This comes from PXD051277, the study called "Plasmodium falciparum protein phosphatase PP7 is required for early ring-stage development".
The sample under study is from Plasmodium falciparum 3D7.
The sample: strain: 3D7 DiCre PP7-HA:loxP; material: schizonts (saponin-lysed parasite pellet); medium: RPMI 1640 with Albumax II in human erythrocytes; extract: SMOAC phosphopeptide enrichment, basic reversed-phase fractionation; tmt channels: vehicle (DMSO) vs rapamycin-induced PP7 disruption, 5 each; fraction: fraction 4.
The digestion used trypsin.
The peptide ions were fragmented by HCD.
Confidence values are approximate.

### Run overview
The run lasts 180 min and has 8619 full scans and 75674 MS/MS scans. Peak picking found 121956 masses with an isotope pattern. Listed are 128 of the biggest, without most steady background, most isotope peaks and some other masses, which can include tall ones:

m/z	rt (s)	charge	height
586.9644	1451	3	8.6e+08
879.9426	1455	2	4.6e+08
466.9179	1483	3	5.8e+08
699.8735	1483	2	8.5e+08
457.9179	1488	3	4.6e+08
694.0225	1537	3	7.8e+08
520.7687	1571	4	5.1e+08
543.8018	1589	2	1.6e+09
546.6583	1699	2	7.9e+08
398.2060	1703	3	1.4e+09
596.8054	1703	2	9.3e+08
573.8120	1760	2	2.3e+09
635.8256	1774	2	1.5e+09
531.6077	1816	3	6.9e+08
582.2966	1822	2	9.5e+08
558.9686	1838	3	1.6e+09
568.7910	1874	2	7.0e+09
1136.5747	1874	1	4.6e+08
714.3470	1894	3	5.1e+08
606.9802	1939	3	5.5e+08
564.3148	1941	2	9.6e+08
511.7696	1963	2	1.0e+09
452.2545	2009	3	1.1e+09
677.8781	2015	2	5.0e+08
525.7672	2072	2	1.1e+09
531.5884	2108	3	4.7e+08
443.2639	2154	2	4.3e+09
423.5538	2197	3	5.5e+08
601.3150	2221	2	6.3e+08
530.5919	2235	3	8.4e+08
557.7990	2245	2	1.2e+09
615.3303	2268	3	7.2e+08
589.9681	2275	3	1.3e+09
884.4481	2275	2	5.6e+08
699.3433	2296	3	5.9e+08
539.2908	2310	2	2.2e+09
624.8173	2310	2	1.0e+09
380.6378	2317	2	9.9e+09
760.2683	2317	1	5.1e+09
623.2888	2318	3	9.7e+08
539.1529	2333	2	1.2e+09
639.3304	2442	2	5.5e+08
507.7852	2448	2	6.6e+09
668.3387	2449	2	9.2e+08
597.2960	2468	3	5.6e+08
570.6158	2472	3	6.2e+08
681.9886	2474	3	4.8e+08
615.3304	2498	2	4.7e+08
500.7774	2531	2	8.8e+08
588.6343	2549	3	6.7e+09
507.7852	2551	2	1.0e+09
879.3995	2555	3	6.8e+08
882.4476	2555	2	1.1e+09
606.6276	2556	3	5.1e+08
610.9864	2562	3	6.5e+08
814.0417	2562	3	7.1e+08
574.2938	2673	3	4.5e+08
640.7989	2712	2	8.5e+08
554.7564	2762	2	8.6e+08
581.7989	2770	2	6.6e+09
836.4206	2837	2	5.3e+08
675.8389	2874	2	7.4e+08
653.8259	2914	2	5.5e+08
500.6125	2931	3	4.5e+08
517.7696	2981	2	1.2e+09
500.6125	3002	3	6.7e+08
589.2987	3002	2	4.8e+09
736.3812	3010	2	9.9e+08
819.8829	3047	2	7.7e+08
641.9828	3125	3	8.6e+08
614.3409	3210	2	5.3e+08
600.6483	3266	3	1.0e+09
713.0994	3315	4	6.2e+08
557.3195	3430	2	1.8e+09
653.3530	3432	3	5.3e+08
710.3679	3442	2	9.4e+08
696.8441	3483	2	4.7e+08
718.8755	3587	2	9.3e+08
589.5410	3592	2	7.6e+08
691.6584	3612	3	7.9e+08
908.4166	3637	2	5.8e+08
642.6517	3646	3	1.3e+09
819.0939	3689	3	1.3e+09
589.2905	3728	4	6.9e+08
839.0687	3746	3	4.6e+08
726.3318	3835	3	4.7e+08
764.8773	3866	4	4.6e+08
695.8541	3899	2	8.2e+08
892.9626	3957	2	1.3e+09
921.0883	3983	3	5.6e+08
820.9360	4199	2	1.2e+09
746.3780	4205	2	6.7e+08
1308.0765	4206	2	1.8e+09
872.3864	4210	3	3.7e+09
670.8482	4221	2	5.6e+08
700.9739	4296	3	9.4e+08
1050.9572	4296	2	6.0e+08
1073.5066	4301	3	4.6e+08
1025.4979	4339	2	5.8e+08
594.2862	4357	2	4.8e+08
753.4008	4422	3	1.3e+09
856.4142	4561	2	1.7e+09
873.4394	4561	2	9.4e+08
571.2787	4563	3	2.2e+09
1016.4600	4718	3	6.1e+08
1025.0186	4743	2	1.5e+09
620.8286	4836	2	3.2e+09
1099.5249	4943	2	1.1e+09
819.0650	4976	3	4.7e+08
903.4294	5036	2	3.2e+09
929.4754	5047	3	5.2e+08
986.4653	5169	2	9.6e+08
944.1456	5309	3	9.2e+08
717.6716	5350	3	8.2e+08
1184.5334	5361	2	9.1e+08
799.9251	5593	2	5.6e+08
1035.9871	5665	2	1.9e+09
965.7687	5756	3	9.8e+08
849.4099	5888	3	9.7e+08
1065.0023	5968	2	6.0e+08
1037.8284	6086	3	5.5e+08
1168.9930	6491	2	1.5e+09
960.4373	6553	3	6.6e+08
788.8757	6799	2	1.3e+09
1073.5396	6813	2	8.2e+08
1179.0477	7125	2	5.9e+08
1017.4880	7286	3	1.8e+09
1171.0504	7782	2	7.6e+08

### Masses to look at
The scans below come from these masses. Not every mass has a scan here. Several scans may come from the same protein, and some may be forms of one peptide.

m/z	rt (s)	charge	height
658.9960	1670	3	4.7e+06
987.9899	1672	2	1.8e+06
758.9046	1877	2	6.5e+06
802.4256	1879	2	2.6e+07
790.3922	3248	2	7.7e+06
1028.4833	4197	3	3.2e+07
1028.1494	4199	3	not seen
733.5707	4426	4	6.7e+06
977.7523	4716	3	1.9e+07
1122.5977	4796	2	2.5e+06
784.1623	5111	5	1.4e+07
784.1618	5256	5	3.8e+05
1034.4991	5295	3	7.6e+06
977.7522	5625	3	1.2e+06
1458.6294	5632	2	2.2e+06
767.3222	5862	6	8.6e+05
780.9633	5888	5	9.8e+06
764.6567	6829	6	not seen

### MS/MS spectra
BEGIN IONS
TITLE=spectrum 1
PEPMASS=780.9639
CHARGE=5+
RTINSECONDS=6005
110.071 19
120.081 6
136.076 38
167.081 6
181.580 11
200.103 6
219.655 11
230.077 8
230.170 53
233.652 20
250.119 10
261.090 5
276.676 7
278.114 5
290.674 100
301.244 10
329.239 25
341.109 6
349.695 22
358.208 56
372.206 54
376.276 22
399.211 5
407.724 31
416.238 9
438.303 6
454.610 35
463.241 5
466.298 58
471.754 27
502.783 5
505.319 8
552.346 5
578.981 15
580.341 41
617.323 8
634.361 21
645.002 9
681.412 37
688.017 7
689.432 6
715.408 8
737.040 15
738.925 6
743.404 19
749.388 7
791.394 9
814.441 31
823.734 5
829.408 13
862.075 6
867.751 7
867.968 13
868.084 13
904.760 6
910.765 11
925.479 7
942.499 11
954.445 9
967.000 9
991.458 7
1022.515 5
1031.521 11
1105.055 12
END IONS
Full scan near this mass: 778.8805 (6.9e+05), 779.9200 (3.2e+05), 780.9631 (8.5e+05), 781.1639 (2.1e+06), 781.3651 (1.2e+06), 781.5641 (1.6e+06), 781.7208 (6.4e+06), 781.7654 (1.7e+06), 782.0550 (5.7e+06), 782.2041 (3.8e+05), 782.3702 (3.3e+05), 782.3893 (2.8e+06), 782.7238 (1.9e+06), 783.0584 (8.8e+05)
Top candidate: [TMT6plex]-VHNYAQMEDNYFET[Phospho]DEEDK[TMT6plex]RVDEEK[TMT6plex]
Est. probability: 0.98
Other contenders: -
Fragment ions: 376.276 y1, 505.319 y2, 634.361 y3, 749.388 y4, 502.783 y6++, 681.412 y7++, 454.610 y7+++, 738.925 y8++, 867.968 y10++, 578.981 y10+++, 925.479 y11++, 617.323 y11+++, 862.075 y16+++, 329.239 b1, 466.298 b2, 233.652 b2++, 580.341 b3, 290.674 b3++, 743.404 b4, 372.206 b4++, 814.441 b5, 407.724 b5++, 942.499 b6, 471.754 b6++, 967.000 y12-H3PO4++, 1031.521 y13-H3PO4++, 1105.055 y14-H3PO4++, 399.211 b5-NH3++, 463.241 b6-NH3++, 301.244 a1, 438.303 a2, 552.346 a3, 715.408 a4, 200.103 internal AQ, 230.077 internal DN, 250.119 internal NY-CO, 261.090 internal ME, 278.114 internal NY, 110.071 imm H, 120.081 imm F, 136.076 imm Y, 230.170 cleaved tag

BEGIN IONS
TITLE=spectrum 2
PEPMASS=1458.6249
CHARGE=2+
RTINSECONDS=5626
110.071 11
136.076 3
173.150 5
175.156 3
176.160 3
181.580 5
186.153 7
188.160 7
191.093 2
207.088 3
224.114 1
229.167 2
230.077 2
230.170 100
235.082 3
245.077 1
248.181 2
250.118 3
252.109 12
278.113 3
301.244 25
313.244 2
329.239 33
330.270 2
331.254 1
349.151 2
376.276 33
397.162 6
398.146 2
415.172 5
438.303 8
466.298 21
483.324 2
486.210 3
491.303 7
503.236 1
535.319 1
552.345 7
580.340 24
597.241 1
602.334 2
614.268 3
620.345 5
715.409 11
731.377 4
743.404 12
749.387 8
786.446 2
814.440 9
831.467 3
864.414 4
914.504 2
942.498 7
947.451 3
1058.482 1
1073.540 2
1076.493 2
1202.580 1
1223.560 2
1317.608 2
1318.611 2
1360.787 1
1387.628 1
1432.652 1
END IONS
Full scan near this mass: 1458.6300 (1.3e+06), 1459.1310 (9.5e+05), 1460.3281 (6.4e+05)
Top candidate: [TMT6plex]-VHNYAQMEDNYFET[Phospho]DEEDK[TMT6plex] picked at isotope +1
Est. probability: 0.95
Other contenders: -
Fragment ions: 376.276 y1, 491.303 y2, 620.345 y3, 749.387 y4, 864.414 y5, 329.239 b1, 466.298 b2, 580.340 b3, 743.404 b4, 814.440 b5, 942.498 b6, 1073.540 b7, 1202.580 b8, 1317.608 b9, 602.334 y3-H2O, 731.377 y4-H2O, 947.451 y6-H3PO4, 1076.493 y7-H3PO4, 1223.560 y8-H3PO4, 301.244 a1, 438.303 a2, 552.345 a3, 715.409 a4, 786.446 a5, 914.504 a6, 224.114 internal HN-CO, 230.077 internal DN, 245.077 internal ED, 250.118 internal NY-CO, 252.109 internal HN, 278.113 internal NY, 349.151 internal NYA, 415.172 internal HNY, 486.210 internal HNYA, 110.071 imm H, 136.076 imm Y, 230.170 cleaved tag, 1318.611 b9 iso1

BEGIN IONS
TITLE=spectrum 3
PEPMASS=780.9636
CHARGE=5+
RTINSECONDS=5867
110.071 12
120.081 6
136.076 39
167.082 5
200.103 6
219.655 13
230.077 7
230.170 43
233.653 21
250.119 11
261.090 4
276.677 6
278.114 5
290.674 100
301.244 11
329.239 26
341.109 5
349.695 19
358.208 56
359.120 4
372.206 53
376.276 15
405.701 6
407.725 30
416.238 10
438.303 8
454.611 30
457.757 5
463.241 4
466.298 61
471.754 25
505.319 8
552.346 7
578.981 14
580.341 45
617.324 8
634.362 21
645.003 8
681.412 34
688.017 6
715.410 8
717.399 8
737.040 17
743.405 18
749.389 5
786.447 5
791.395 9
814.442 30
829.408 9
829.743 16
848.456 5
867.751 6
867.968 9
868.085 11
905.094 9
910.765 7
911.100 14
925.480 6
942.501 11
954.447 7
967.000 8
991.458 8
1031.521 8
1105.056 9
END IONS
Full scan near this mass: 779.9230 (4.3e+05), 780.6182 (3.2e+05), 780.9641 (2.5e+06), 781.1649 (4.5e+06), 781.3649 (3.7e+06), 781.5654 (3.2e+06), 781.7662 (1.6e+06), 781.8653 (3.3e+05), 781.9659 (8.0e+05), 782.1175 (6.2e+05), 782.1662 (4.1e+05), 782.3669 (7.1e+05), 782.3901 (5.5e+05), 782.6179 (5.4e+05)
Same precursor as scan 1, but 2 min earlier. The peaks in common include that scan's y3, y4, y7++, y7+++, y10++, y10+++, y11++ and y11+++.
Top candidate: [TMT6plex]-VHNYAQMEDNYFET[Phospho]DEEDK[TMT6plex]RVDEEK[TMT6plex]
Est. probability: 0.98
Other contenders: -
Fragment ions: 376.276 y1, 505.319 y2, 634.362 y3, 749.389 y4, 848.456 y5, 681.412 y7++, 454.611 y7+++, 867.968 y10++, 578.981 y10+++, 925.480 y11++, 617.324 y11+++, 329.239 b1, 466.298 b2, 233.653 b2++, 580.341 b3, 290.674 b3++, 743.405 b4, 372.206 b4++, 814.442 b5, 407.725 b5++, 942.501 b6, 471.754 b6++, 967.000 y12-H3PO4++, 1031.521 y13-H3PO4++, 1105.056 y14-H3PO4++, 463.241 b6-NH3++, 301.244 a1, 438.303 a2, 552.346 a3, 715.410 a4, 786.447 a5, 200.103 internal AQ, 230.077 internal DN, 250.119 internal NY-CO, 261.090 internal ME, 278.114 internal NY, 341.109 internal EDN-H2O, 359.120 internal EDN, 110.071 imm H, 120.081 imm F, 136.076 imm Y, 230.170 cleaved tag

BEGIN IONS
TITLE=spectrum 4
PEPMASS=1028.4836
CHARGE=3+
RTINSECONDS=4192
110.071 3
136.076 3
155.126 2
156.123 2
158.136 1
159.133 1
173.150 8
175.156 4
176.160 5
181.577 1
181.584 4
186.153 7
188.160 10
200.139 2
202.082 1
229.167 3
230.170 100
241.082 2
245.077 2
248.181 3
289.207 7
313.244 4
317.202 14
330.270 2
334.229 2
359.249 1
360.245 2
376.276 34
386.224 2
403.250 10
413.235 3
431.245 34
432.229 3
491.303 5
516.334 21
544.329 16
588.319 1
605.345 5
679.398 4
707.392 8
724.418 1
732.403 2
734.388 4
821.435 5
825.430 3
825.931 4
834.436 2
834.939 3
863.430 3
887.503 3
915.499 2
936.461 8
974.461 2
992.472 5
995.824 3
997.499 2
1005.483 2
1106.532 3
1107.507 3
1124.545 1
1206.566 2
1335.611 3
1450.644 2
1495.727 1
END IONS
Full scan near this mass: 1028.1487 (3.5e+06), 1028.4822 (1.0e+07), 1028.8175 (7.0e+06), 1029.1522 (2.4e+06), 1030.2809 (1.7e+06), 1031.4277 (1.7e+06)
Top candidate: [TMT6plex]-SNIYNDS[Phospho]TK[TMT6plex]ADEVDEEENDK[TMT6plex] picked at isotope +1
Est. probability: 0.80
Other contenders: [TMT6plex]-SNIYNDST[Phospho]K[TMT6plex]ADEVDEEENDK[TMT6plex] picked at isotope +1 (confidence 0.20)
Fragment ions for the first candidate: 376.276 y1, 491.303 y2, 605.345 y3, 734.388 y4, 863.430 y5, 992.472 y6, 1107.507 y7, 1206.566 y8, 1335.611 y9, 1450.644 y10, 317.202 b1, 431.245 b2, 544.329 b3, 707.392 b4, 821.435 b5, 936.461 b6, 359.249 y1-NH3, 588.319 y3-NH3, 974.461 y6-H2O, 413.235 b2-H2O, 1005.483 b7-H3PO4, 1106.532 b8-H3PO4, 732.403 b9-H3PO4++, 825.430 b11-H3PO4++, 289.207 a1, 403.250 a2, 516.334 a3, 679.398 a4, 245.077 internal DE, 136.076 imm Y, 230.170 cleaved tag, 825.931 b11-H3PO4++ iso1

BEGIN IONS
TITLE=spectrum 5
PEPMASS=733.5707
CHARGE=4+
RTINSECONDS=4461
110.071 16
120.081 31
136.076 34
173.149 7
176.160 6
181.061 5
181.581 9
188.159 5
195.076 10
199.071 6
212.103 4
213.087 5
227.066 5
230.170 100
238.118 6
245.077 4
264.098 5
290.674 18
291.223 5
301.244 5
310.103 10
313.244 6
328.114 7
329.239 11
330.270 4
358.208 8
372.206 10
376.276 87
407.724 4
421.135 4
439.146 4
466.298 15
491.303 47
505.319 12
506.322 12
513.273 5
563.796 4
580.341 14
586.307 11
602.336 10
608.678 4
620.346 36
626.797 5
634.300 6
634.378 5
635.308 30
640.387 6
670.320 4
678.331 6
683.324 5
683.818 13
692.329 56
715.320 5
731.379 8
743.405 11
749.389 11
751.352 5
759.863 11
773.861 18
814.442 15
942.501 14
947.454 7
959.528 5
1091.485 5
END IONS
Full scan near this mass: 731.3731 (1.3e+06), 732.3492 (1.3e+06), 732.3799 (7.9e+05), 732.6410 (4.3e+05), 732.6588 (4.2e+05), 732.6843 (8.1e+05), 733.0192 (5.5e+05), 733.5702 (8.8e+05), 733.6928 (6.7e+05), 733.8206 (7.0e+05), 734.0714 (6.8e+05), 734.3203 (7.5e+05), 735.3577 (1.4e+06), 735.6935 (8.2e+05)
Against scan 3, the neutral mass is about 969.53 Da lighter. Shared peaks include scan 3's b3, b3++, b4, b4++, b5, b5++, b6 and y1.
Top candidate: [TMT6plex]-VHNYAQM[Oxidation]EDNYFET[Phospho]DEEDK[TMT6plex]
Est. probability: 0.80
Other contenders: [TMT6plex]-VHNYAQM[Oxidation]EDNY[Phospho]FETDEEDK[TMT6plex] (confidence 0.10)
Fragment ions for the first candidate: 376.276 y1, 491.303 y2, 620.346 y3, 749.389 y4, 329.239 b1, 466.298 b2, 580.341 b3, 290.674 b3++, 743.405 b4, 372.206 b4++, 814.442 b5, 407.724 b5++, 942.501 b6, 602.336 y3-H2O, 731.379 y4-H2O, 947.454 y6-H3PO4, 715.320 b10-H2O++, 301.244 a1, 227.066 internal ED-H2O, 245.077 internal ED, 110.071 imm H, 120.081 imm F, 136.076 imm Y, 230.170 cleaved tag

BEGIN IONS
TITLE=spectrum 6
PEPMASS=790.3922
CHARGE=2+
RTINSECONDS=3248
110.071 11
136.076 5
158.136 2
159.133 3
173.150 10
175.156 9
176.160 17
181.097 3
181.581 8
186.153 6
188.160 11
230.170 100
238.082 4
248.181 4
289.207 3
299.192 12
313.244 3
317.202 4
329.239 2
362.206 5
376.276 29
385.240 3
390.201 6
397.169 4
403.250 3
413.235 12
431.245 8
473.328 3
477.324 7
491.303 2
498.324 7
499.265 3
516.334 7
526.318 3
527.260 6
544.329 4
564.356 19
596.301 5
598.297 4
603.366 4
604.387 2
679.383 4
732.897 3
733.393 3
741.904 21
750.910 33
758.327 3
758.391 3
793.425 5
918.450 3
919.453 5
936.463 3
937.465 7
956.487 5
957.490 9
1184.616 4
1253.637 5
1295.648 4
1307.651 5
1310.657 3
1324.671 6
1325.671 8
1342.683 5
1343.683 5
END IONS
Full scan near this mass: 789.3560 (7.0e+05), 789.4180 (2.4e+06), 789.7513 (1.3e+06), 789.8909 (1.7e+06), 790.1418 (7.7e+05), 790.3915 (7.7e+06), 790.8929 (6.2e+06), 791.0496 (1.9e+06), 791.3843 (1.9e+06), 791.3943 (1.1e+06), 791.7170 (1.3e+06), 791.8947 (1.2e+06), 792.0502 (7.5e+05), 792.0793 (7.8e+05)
Top candidate: [TMT6plex]-S[Phospho]NIYNDSTK[TMT6plex]
Est. probability: 0.75
Other contenders: [TMT6plex]-SNIY[Phospho]NDSTK[TMT6plex] (confidence 0.20)
Fragment ions for the first candidate: 376.276 y1, 477.324 y2, 564.356 y3, 679.383 y4, 793.425 y5, 956.487 y6, 397.169 b1, 413.235 b2-H3PO4, 526.318 b3-H3PO4, 918.450 b6-H3PO4, 596.301 a3, 136.076 imm Y, 230.170 cleaved tag

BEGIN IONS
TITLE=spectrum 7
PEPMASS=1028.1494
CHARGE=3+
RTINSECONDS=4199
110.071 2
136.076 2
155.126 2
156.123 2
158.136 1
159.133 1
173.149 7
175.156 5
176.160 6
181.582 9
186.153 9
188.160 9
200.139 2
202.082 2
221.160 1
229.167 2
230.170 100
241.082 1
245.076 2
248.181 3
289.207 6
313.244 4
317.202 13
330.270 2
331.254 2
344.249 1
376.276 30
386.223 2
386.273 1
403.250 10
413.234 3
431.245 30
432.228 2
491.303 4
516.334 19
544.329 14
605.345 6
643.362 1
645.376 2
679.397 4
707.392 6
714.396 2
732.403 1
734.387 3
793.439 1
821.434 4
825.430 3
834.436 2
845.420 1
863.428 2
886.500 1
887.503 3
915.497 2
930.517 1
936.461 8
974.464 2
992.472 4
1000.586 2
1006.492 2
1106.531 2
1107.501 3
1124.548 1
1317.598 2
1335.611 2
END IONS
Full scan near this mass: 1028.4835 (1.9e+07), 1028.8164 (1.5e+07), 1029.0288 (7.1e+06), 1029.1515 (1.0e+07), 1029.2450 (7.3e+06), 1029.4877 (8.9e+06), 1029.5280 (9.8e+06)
Top candidate: [TMT6plex]-SNIYNDS[Phospho]TK[TMT6plex]ADEVDEEENDK[TMT6plex]
Est. probability: 0.65
Other contenders: [TMT6plex]-SNIYNDST[Phospho]K[TMT6plex]ADEVDEEENDK[TMT6plex] (confidence 0.35)
Fragment ions for the first candidate: 376.276 y1, 491.303 y2, 605.345 y3, 734.387 y4, 863.428 y5, 992.472 y6, 1107.501 y7, 1335.611 y9, 317.202 b1, 431.245 b2, 544.329 b3, 707.392 b4, 821.434 b5, 936.461 b6, 845.420 y5-H2O, 974.464 y6-H2O, 1317.598 y9-H2O, 413.234 b2-H2O, 1106.531 b8-H3PO4, 732.403 b9-H3PO4++, 825.430 b11-H3PO4++, 289.207 a1, 403.250 a2, 516.334 a3, 679.397 a4, 793.439 a5, 245.076 internal DE, 645.376 internal TK[TMT6plex]AD, 136.076 imm Y, 230.170 cleaved tag

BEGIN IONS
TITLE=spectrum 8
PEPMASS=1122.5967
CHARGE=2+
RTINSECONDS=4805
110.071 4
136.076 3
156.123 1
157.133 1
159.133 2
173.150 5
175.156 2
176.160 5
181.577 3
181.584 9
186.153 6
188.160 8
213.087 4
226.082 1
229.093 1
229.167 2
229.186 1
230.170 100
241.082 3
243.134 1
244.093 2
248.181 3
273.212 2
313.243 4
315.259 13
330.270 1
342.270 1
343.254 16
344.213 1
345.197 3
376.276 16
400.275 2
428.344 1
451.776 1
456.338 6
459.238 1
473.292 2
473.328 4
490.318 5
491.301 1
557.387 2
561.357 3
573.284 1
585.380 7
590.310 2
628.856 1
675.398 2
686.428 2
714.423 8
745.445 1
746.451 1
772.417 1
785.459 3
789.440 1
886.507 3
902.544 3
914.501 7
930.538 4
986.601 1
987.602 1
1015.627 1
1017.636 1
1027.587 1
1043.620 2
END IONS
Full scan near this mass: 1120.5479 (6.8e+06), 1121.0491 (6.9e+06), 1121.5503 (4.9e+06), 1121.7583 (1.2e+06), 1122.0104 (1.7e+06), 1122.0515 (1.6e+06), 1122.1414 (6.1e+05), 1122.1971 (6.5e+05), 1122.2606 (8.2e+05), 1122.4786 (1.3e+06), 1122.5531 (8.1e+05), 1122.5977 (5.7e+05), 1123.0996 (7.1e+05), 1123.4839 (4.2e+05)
Top candidate: [TMT6plex]-ILEEAEINENANNANK[TMT6plex]
Est. probability: 0.99
Other contenders: -
Fragment ions: 376.276 y1, 490.318 y2, 561.357 y3, 675.398 y4, 789.440 y5, 343.254 b1, 456.338 b2, 585.380 b3, 714.423 b4, 785.459 b5, 914.501 b6, 1027.587 b7, 473.292 y2-NH3, 772.417 y5-NH3, 315.259 a1, 428.344 a2, 557.387 a3, 686.428 a4, 886.507 a6, 230.170 cleaved tag

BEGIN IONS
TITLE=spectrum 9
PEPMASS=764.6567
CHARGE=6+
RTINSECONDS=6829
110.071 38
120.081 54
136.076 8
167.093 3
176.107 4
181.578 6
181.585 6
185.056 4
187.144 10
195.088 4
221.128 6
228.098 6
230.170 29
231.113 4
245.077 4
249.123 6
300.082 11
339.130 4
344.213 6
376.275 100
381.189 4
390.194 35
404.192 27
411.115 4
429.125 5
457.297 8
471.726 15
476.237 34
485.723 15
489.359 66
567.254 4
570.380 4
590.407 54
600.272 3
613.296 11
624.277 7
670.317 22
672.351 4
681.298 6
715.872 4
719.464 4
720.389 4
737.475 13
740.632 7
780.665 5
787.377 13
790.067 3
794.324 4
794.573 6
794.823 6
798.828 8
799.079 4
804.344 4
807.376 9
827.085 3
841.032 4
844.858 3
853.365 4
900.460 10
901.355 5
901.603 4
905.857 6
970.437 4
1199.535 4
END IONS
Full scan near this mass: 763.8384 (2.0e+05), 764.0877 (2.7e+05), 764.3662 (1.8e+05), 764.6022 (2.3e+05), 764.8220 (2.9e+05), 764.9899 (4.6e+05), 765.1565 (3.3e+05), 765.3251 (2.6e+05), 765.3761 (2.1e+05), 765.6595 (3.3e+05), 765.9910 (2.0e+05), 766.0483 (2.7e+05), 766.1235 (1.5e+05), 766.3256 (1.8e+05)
Top candidate: [TMT6plex]-MDHGHYYNNTS[Phospho]SSHHNNNAHGNNNEDEDSDEFTIK[TMT6plex]
Est. probability: 0.25
Other contenders: [TMT6plex]-MDHGHYYNNTSSS[Phospho]HHNNNAHGNNNEDEDSDEFTIK[TMT6plex] (confidence 0.20); [TMT6plex]-MDHGHYYNNTSS[Phospho]SHHNNNAHGNNNEDEDSDEFTIK[TMT6plex] (confidence 0.20); [TMT6plex]-MDHGHYYNNT[Phospho]SSSHHNNNAHGNNNEDEDSDEFTIK[TMT6plex] (confidence 0.15)
Fragment ions for the first candidate: 376.275 y1, 489.359 y2, 590.407 y3, 737.475 y4, 476.237 b2, 613.296 b3, 670.317 b4, 807.376 b5, 404.192 b5++, 970.437 b6, 485.723 b6++, 567.254 b7++, 624.277 b8++, 681.298 b9++, 719.464 y4-H2O, 853.365 b13-H3PO4++, 167.093 internal HG-CO, 195.088 internal HG, 221.128 internal FT-CO, 231.113 internal FT-H2O, 245.077 internal ED, 249.123 internal FT, 110.071 imm H, 120.081 imm F, 136.076 imm Y, 230.170 cleaved tag

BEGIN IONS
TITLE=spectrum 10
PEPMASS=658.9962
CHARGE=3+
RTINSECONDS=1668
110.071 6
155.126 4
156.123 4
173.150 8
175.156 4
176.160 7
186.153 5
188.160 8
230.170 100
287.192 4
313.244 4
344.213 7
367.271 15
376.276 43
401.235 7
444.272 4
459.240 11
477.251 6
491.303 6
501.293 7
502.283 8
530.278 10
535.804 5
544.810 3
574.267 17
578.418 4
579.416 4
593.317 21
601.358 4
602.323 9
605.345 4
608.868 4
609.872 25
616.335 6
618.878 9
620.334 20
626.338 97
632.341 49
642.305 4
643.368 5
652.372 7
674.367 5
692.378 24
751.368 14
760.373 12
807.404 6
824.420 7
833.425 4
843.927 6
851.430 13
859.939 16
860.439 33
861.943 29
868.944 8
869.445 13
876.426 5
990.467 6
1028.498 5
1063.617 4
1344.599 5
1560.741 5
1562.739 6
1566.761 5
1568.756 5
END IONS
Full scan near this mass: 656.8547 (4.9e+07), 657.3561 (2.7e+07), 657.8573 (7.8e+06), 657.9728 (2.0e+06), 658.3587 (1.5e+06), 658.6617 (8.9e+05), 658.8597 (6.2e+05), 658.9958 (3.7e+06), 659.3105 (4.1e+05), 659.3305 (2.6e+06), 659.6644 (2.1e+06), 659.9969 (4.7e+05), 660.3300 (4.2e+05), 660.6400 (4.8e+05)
Top candidate: [TMT6plex]-GNEK[TMT6plex]NS[Phospho]DSNDK[TMT6plex]
Est. probability: 0.99
Other contenders: -
Fragment ions: 376.276 y1, 491.303 y2, 605.345 y3, 692.378 y4, 807.404 y5, 287.192 b1, 401.235 b2, 530.278 b3, 444.272 b4++, 501.293 b5++, 642.305 b7++, 674.367 y4-H2O, 876.426 y6-H3PO4, 990.467 y7-H3PO4, 535.804 b6-H3PO4++, 593.317 b7-H3PO4++, 751.368 b10-H3PO4++, 502.283 a3, 626.338 prec-H3PO4+++, 230.170 cleaved tag

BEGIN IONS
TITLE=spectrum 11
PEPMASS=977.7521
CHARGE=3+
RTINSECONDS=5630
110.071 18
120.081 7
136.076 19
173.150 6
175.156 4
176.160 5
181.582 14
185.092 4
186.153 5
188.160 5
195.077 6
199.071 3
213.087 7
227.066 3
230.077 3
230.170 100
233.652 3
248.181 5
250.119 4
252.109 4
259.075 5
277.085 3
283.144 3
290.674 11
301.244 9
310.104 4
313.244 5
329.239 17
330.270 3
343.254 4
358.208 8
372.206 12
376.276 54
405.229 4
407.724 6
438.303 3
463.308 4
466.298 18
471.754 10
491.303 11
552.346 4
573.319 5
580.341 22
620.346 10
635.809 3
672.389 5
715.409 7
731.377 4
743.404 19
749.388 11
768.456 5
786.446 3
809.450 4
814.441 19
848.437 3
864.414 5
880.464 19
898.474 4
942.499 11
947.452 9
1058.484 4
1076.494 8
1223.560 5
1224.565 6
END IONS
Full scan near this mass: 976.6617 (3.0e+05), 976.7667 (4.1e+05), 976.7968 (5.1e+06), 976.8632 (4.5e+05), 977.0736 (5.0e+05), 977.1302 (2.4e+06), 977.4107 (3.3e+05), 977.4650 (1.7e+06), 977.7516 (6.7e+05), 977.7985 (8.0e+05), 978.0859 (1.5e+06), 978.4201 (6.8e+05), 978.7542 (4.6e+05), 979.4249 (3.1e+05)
Compared with scan 3, this peptide measures about 969.55 Da lighter. Recurring here: scan 3's b3++, b4, b4++, b5, b5++, b6, b6++ and y1.
Top candidate: [TMT6plex]-VHNYAQM[Oxidation]EDNYFET[Phospho]DEEDK[TMT6plex]
Est. probability: 0.95
Other contenders: -
Fragment ions: 376.276 y1, 491.303 y2, 620.346 y3, 749.388 y4, 864.414 y5, 329.239 b1, 466.298 b2, 233.652 b2++, 580.341 b3, 290.674 b3++, 743.404 b4, 372.206 b4++, 814.441 b5, 407.724 b5++, 942.499 b6, 471.754 b6++, 731.377 y4-H2O, 947.452 y6-H3PO4, 1076.494 y7-H3PO4, 1223.560 y8-H3PO4, 301.244 a1, 438.303 a2, 552.346 a3, 715.409 a4, 786.446 a5, 230.077 internal DN, 252.109 internal HN, 259.075 internal M[Oxidation]E-H2O, 277.085 internal M[Oxidation]E, 110.071 imm H, 120.081 imm F, 136.076 imm Y, 230.170 cleaved tag, 1224.565 y8-H3PO4 iso1

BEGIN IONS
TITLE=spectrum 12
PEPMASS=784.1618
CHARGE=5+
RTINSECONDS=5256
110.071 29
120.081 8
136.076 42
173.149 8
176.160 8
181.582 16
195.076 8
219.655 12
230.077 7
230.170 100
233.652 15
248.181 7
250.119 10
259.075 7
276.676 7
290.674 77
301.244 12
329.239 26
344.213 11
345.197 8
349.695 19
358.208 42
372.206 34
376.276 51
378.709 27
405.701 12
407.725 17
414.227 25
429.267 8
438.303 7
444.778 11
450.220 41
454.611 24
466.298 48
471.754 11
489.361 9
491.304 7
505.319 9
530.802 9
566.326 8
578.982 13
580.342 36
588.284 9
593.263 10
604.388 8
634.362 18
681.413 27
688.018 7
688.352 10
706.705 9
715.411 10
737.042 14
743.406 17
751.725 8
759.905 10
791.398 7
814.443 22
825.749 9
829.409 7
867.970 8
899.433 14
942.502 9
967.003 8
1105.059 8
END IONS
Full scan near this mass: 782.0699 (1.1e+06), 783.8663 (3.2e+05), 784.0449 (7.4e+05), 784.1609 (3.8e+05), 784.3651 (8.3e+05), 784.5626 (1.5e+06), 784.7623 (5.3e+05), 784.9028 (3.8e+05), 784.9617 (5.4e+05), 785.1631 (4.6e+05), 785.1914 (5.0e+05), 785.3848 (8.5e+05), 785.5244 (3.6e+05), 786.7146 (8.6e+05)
Against scan 1, this peptide measures about 15.99 Da heavier. Recurring here: that scan's b6++, y1, y2, y3, y7++, y7+++, y10++ and y10+++.
Top candidate: [TMT6plex]-VHNYAQM[Oxidation]EDNYFET[Phospho]DEEDK[TMT6plex]RVDEEK[TMT6plex]
Est. probability: 0.95
Other contenders: [TMT6plex]-VHNYAQM[Oxidation]EDNY[Phospho]FETDEEDK[TMT6plex]RVDEEK[TMT6plex] (confidence 0.05)
Fragment ions for the first candidate: 376.276 y1, 505.319 y2, 634.362 y3, 681.413 y7++, 454.611 y7+++, 867.970 y10++, 578.982 y10+++, 329.239 b1, 466.298 b2, 233.652 b2++, 580.342 b3, 290.674 b3++, 743.406 b4, 372.206 b4++, 814.443 b5, 407.725 b5++, 942.502 b6, 471.754 b6++, 967.003 y12-H3PO4++, 1105.059 y14-H3PO4++, 301.244 a1, 438.303 a2, 715.411 a4, 230.077 internal DN, 110.071 imm H, 120.081 imm F, 136.076 imm Y, 230.170 cleaved tag

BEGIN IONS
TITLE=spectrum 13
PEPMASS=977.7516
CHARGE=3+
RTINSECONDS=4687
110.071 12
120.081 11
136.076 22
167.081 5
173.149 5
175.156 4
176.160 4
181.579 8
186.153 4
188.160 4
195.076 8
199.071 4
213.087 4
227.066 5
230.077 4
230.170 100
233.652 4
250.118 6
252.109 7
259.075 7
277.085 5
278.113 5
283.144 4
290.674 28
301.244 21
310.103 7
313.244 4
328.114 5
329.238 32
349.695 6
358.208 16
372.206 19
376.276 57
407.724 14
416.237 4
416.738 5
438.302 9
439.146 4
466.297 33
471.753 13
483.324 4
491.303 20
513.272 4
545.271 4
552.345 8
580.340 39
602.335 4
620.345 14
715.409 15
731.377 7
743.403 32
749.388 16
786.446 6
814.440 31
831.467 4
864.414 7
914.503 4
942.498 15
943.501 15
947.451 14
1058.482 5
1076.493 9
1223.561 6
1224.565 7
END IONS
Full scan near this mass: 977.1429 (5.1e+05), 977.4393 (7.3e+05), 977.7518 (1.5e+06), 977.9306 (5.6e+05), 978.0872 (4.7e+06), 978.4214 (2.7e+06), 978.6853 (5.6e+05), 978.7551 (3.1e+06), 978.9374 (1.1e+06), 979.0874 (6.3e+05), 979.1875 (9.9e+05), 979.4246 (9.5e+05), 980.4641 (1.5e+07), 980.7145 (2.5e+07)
Same precursor as scan 11, but 16 min earlier. Recurring here: scan 11's b5++, b6, b6++, y1, y2, y3, y4 and y5.
Top candidate: [TMT6plex]-VHNYAQM[Oxidation]EDNYFET[Phospho]DEEDK[TMT6plex]
Est. probability: 0.98
Other contenders: -
Fragment ions: 376.276 y1, 491.303 y2, 620.345 y3, 749.388 y4, 864.414 y5, 329.238 b1, 466.297 b2, 233.652 b2++, 580.340 b3, 290.674 b3++, 743.403 b4, 372.206 b4++, 814.440 b5, 407.724 b5++, 942.498 b6, 471.753 b6++, 545.271 b7++, 602.335 y3-H2O, 731.377 y4-H2O, 947.451 y6-H3PO4, 1076.493 y7-H3PO4, 1223.561 y8-H3PO4, 301.244 a1, 438.302 a2, 552.345 a3, 715.409 a4, 786.446 a5, 914.503 a6, 230.077 internal DN, 250.118 internal NY-CO, 252.109 internal HN, 259.075 internal M[Oxidation]E-H2O, 277.085 internal M[Oxidation]E, 278.113 internal NY, 110.071 imm H, 120.081 imm F, 136.076 imm Y, 230.170 cleaved tag, 943.501 b6 iso1, 1224.565 y8-H3PO4 iso1

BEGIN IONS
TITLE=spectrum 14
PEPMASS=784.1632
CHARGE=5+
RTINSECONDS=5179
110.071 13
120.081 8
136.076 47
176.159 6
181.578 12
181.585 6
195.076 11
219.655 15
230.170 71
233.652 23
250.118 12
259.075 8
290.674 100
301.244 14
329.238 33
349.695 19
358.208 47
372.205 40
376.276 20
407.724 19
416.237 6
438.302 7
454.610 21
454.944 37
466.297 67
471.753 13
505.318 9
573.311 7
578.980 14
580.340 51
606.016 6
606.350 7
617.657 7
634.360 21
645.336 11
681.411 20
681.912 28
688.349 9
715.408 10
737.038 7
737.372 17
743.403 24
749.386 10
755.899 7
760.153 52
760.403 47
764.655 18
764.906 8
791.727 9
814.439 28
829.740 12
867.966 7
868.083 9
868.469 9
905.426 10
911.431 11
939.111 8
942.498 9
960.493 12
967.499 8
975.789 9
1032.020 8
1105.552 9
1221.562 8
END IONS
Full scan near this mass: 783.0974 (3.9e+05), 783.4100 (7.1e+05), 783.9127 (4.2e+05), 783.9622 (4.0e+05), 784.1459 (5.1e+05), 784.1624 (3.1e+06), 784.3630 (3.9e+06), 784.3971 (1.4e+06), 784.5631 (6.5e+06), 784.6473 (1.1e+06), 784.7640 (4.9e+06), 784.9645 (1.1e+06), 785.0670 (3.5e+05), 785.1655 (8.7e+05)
The same precursor as scan 12. A modification may sit on another residue here, which would move the fragments between the two sites. The peaks in common include scan 12's b6++, y1, y2, y3, y7++, y7+++, y10++ and y10+++.
Top candidate: [TMT6plex]-VHNYAQM[Oxidation]EDNY[Phospho]FETDEEDK[TMT6plex]RVDEEK[TMT6plex]
Est. probability: 0.65
Other contenders: [TMT6plex]-VHNYAQM[Oxidation]EDNYFET[Phospho]DEEDK[TMT6plex]RVDEEK[TMT6plex] (confidence 0.35)
Fragment ions for the first candidate: 376.276 y1, 505.318 y2, 634.360 y3, 749.386 y4, 681.411 y7++, 454.610 y7+++, 867.966 y10++, 578.980 y10+++, 329.238 b1, 466.297 b2, 233.652 b2++, 580.340 b3, 290.674 b3++, 743.403 b4, 372.205 b4++, 814.439 b5, 407.724 b5++, 942.498 b6, 471.753 b6++, 967.499 y12-NH3++, 1032.020 y13-NH3++, 1105.552 y14-NH3++, 301.244 a1, 438.302 a2, 715.408 a4, 110.071 imm H, 120.081 imm F, 136.076 imm Y, 230.170 cleaved tag, 681.912 y7++ iso1, 868.469 y10++ iso1

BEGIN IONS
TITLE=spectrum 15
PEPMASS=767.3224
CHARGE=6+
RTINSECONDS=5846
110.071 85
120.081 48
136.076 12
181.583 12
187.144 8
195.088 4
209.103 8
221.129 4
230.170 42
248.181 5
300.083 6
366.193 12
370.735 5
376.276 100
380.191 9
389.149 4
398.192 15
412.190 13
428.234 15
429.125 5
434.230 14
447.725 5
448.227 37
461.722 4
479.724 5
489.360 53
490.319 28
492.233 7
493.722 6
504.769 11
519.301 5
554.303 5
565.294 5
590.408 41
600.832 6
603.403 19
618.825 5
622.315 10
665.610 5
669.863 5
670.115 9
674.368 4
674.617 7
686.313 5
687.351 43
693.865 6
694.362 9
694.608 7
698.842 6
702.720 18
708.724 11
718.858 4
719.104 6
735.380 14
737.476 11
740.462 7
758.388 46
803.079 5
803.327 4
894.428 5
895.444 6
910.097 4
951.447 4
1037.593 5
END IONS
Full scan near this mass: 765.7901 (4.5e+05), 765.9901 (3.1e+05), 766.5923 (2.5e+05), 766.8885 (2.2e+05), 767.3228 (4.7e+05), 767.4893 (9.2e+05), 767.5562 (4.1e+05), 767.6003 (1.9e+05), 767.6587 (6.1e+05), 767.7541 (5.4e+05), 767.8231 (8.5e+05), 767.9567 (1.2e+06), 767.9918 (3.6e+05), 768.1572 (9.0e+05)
Top candidate: [TMT6plex]-M[Oxidation]DHGHYYNNTSSSHHNNNAHGNNNEDEDS[Phospho]DEFTIK[TMT6plex]
Est. probability: 0.15
Other contenders: [TMT6plex]-M[Oxidation]DHGHYYNNTSSS[Phospho]HHNNNAHGNNNEDEDSDEFTIK[TMT6plex] (confidence 0.10); [TMT6plex]-M[Oxidation]DHGHYYNNTSS[Phospho]SHHNNNAHGNNNEDEDSDEFTIK[TMT6plex] (confidence 0.10); [TMT6plex]-M[Oxidation]DHGHYY[Phospho]NNTSSSHHNNNAHGNNNEDEDSDEFTIK[TMT6plex] (confidence 0.10)
Fragment ions for the first candidate: 376.276 y1, 489.360 y2, 590.408 y3, 737.476 y4, 492.233 b2, 686.313 b4, 412.190 b5++, 493.722 b6++, 428.234 b2-CH4SO, 565.294 b3-CH4SO, 622.315 b4-CH4SO, 195.088 internal HG, 209.103 internal AH, 110.071 imm H, 120.081 imm F, 136.076 imm Y, 230.170 cleaved tag

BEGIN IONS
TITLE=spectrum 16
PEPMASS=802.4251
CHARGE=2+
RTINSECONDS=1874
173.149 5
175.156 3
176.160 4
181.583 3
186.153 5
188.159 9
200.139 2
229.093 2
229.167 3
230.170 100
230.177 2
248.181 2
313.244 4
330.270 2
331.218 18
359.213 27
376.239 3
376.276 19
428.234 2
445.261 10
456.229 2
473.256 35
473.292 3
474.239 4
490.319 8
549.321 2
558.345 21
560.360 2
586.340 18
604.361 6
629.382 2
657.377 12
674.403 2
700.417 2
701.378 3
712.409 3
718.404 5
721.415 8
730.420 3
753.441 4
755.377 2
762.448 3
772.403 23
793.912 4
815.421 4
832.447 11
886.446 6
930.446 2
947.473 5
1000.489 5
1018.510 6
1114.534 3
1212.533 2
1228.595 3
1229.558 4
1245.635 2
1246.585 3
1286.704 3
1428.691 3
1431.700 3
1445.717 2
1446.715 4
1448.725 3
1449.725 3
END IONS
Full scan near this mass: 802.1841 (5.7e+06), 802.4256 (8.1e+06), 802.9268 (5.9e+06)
Top candidate: [TMT6plex]-ENLADNNNNK[TMT6plex]
Est. probability: 0.99
Other contenders: -
Fragment ions: 376.276 y1, 490.319 y2, 604.361 y3, 718.404 y4, 832.447 y5, 947.473 y6, 474.239 y6++, 1018.510 y7, 1245.635 y9, 359.213 b1, 473.256 b2, 586.340 b3, 657.377 b4, 772.403 b5, 886.446 b6, 1000.489 b7, 1114.534 b8, 473.292 y2-NH3, 701.378 y4-NH3, 815.421 y5-NH3, 930.446 y6-NH3, 456.229 b2-NH3, 755.377 b5-NH3, 331.218 a1, 445.261 a2, 558.345 a3, 629.382 a4, 793.912 prec-NH3++, 229.093 internal NN, 230.170 cleaved tag

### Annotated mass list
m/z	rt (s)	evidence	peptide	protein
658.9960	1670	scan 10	[TMT6plex]-GNEK[TMT6plex]NS[Phospho]DSNDK[TMT6plex]	Chromodomain-helicase-DNA-binding protein 1 homolog, putative (Q8IJG6)
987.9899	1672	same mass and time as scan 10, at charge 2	[TMT6plex]-GNEK[TMT6plex]NS[Phospho]DSNDK[TMT6plex]	Chromodomain-helicase-DNA-binding protein 1 homolog, putative (Q8IJG6)
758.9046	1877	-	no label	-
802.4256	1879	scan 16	[TMT6plex]-ENLADNNNNK[TMT6plex]	Chromodomain-helicase-DNA-binding protein 1 homolog, putative (Q8IJG6)
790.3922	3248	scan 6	[TMT6plex]-S[Phospho]NIYNDSTK[TMT6plex] (site uncertain)	Chromodomain-helicase-DNA-binding protein 1 homolog, putative (Q8IJG6)
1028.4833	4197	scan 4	[TMT6plex]-SNIYNDS[Phospho]TK[TMT6plex]ADEVDEEENDK[TMT6plex] picked at isotope +1 (site uncertain)	Chromodomain-helicase-DNA-binding protein 1 homolog, putative (Q8IJG6)
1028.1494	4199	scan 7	[TMT6plex]-SNIYNDS[Phospho]TK[TMT6plex]ADEVDEEENDK[TMT6plex] (site uncertain)	Chromodomain-helicase-DNA-binding protein 1 homolog, putative (Q8IJG6)
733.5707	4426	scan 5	[TMT6plex]-VHNYAQM[Oxidation]EDNYFET[Phospho]DEEDK[TMT6plex] (site uncertain)	Chromodomain-helicase-DNA-binding protein 1 homolog, putative (Q8IJG6)
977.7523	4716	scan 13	[TMT6plex]-VHNYAQM[Oxidation]EDNYFET[Phospho]DEEDK[TMT6plex]	Chromodomain-helicase-DNA-binding protein 1 homolog, putative (Q8IJG6)
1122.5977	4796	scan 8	[TMT6plex]-ILEEAEINENANNANK[TMT6plex]	Chromodomain-helicase-DNA-binding protein 1 homolog, putative (Q8IJG6)
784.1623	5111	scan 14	[TMT6plex]-VHNYAQM[Oxidation]EDNY[Phospho]FETDEEDK[TMT6plex]RVDEEK[TMT6plex] (site uncertain)	Chromodomain-helicase-DNA-binding protein 1 homolog, putative (Q8IJG6)
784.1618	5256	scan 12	[TMT6plex]-VHNYAQM[Oxidation]EDNYFET[Phospho]DEEDK[TMT6plex]RVDEEK[TMT6plex] (site uncertain)	Chromodomain-helicase-DNA-binding protein 1 homolog, putative (Q8IJG6)
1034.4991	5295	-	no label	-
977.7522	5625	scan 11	[TMT6plex]-VHNYAQM[Oxidation]EDNYFET[Phospho]DEEDK[TMT6plex]	Chromodomain-helicase-DNA-binding protein 1 homolog, putative (Q8IJG6)
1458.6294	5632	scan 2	[TMT6plex]-VHNYAQMEDNYFET[Phospho]DEEDK[TMT6plex] picked at isotope +1	Chromodomain-helicase-DNA-binding protein 1 homolog, putative (Q8IJG6)
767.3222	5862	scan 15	[TMT6plex]-M[Oxidation]DHGHYYNNTSSSHHNNNAHGNNNEDEDS[Phospho]DEFTIK[TMT6plex] (only a guess)	Chromodomain-helicase-DNA-binding protein 1 homolog, putative (Q8IJG6), if the peptide is right
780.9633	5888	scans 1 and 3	[TMT6plex]-VHNYAQMEDNYFET[Phospho]DEEDK[TMT6plex]RVDEEK[TMT6plex]	Chromodomain-helicase-DNA-binding protein 1 homolog, putative (Q8IJG6)
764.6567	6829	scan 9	[TMT6plex]-MDHGHYYNNTS[Phospho]SSHHNNNAHGNNNEDEDSDEFTIK[TMT6plex] (only a guess)	Chromodomain-helicase-DNA-binding protein 1 homolog, putative (Q8IJG6), if the peptide is right

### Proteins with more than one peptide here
- Scans 1, 2, 3, 4, 5, 6, 7, 8, 10, 11, 12, 13, 14 and 16: 7 peptides of Chromodomain-helicase-DNA-binding protein 1 homolog, putative (PF3D7_1023900, Q8IJG6). These scans cover residues 928-952, 999-1009, 1083-1092, 1833-1848 and 1915-1934 of its 3328 residues. Scans 9 and 15 may belong here too.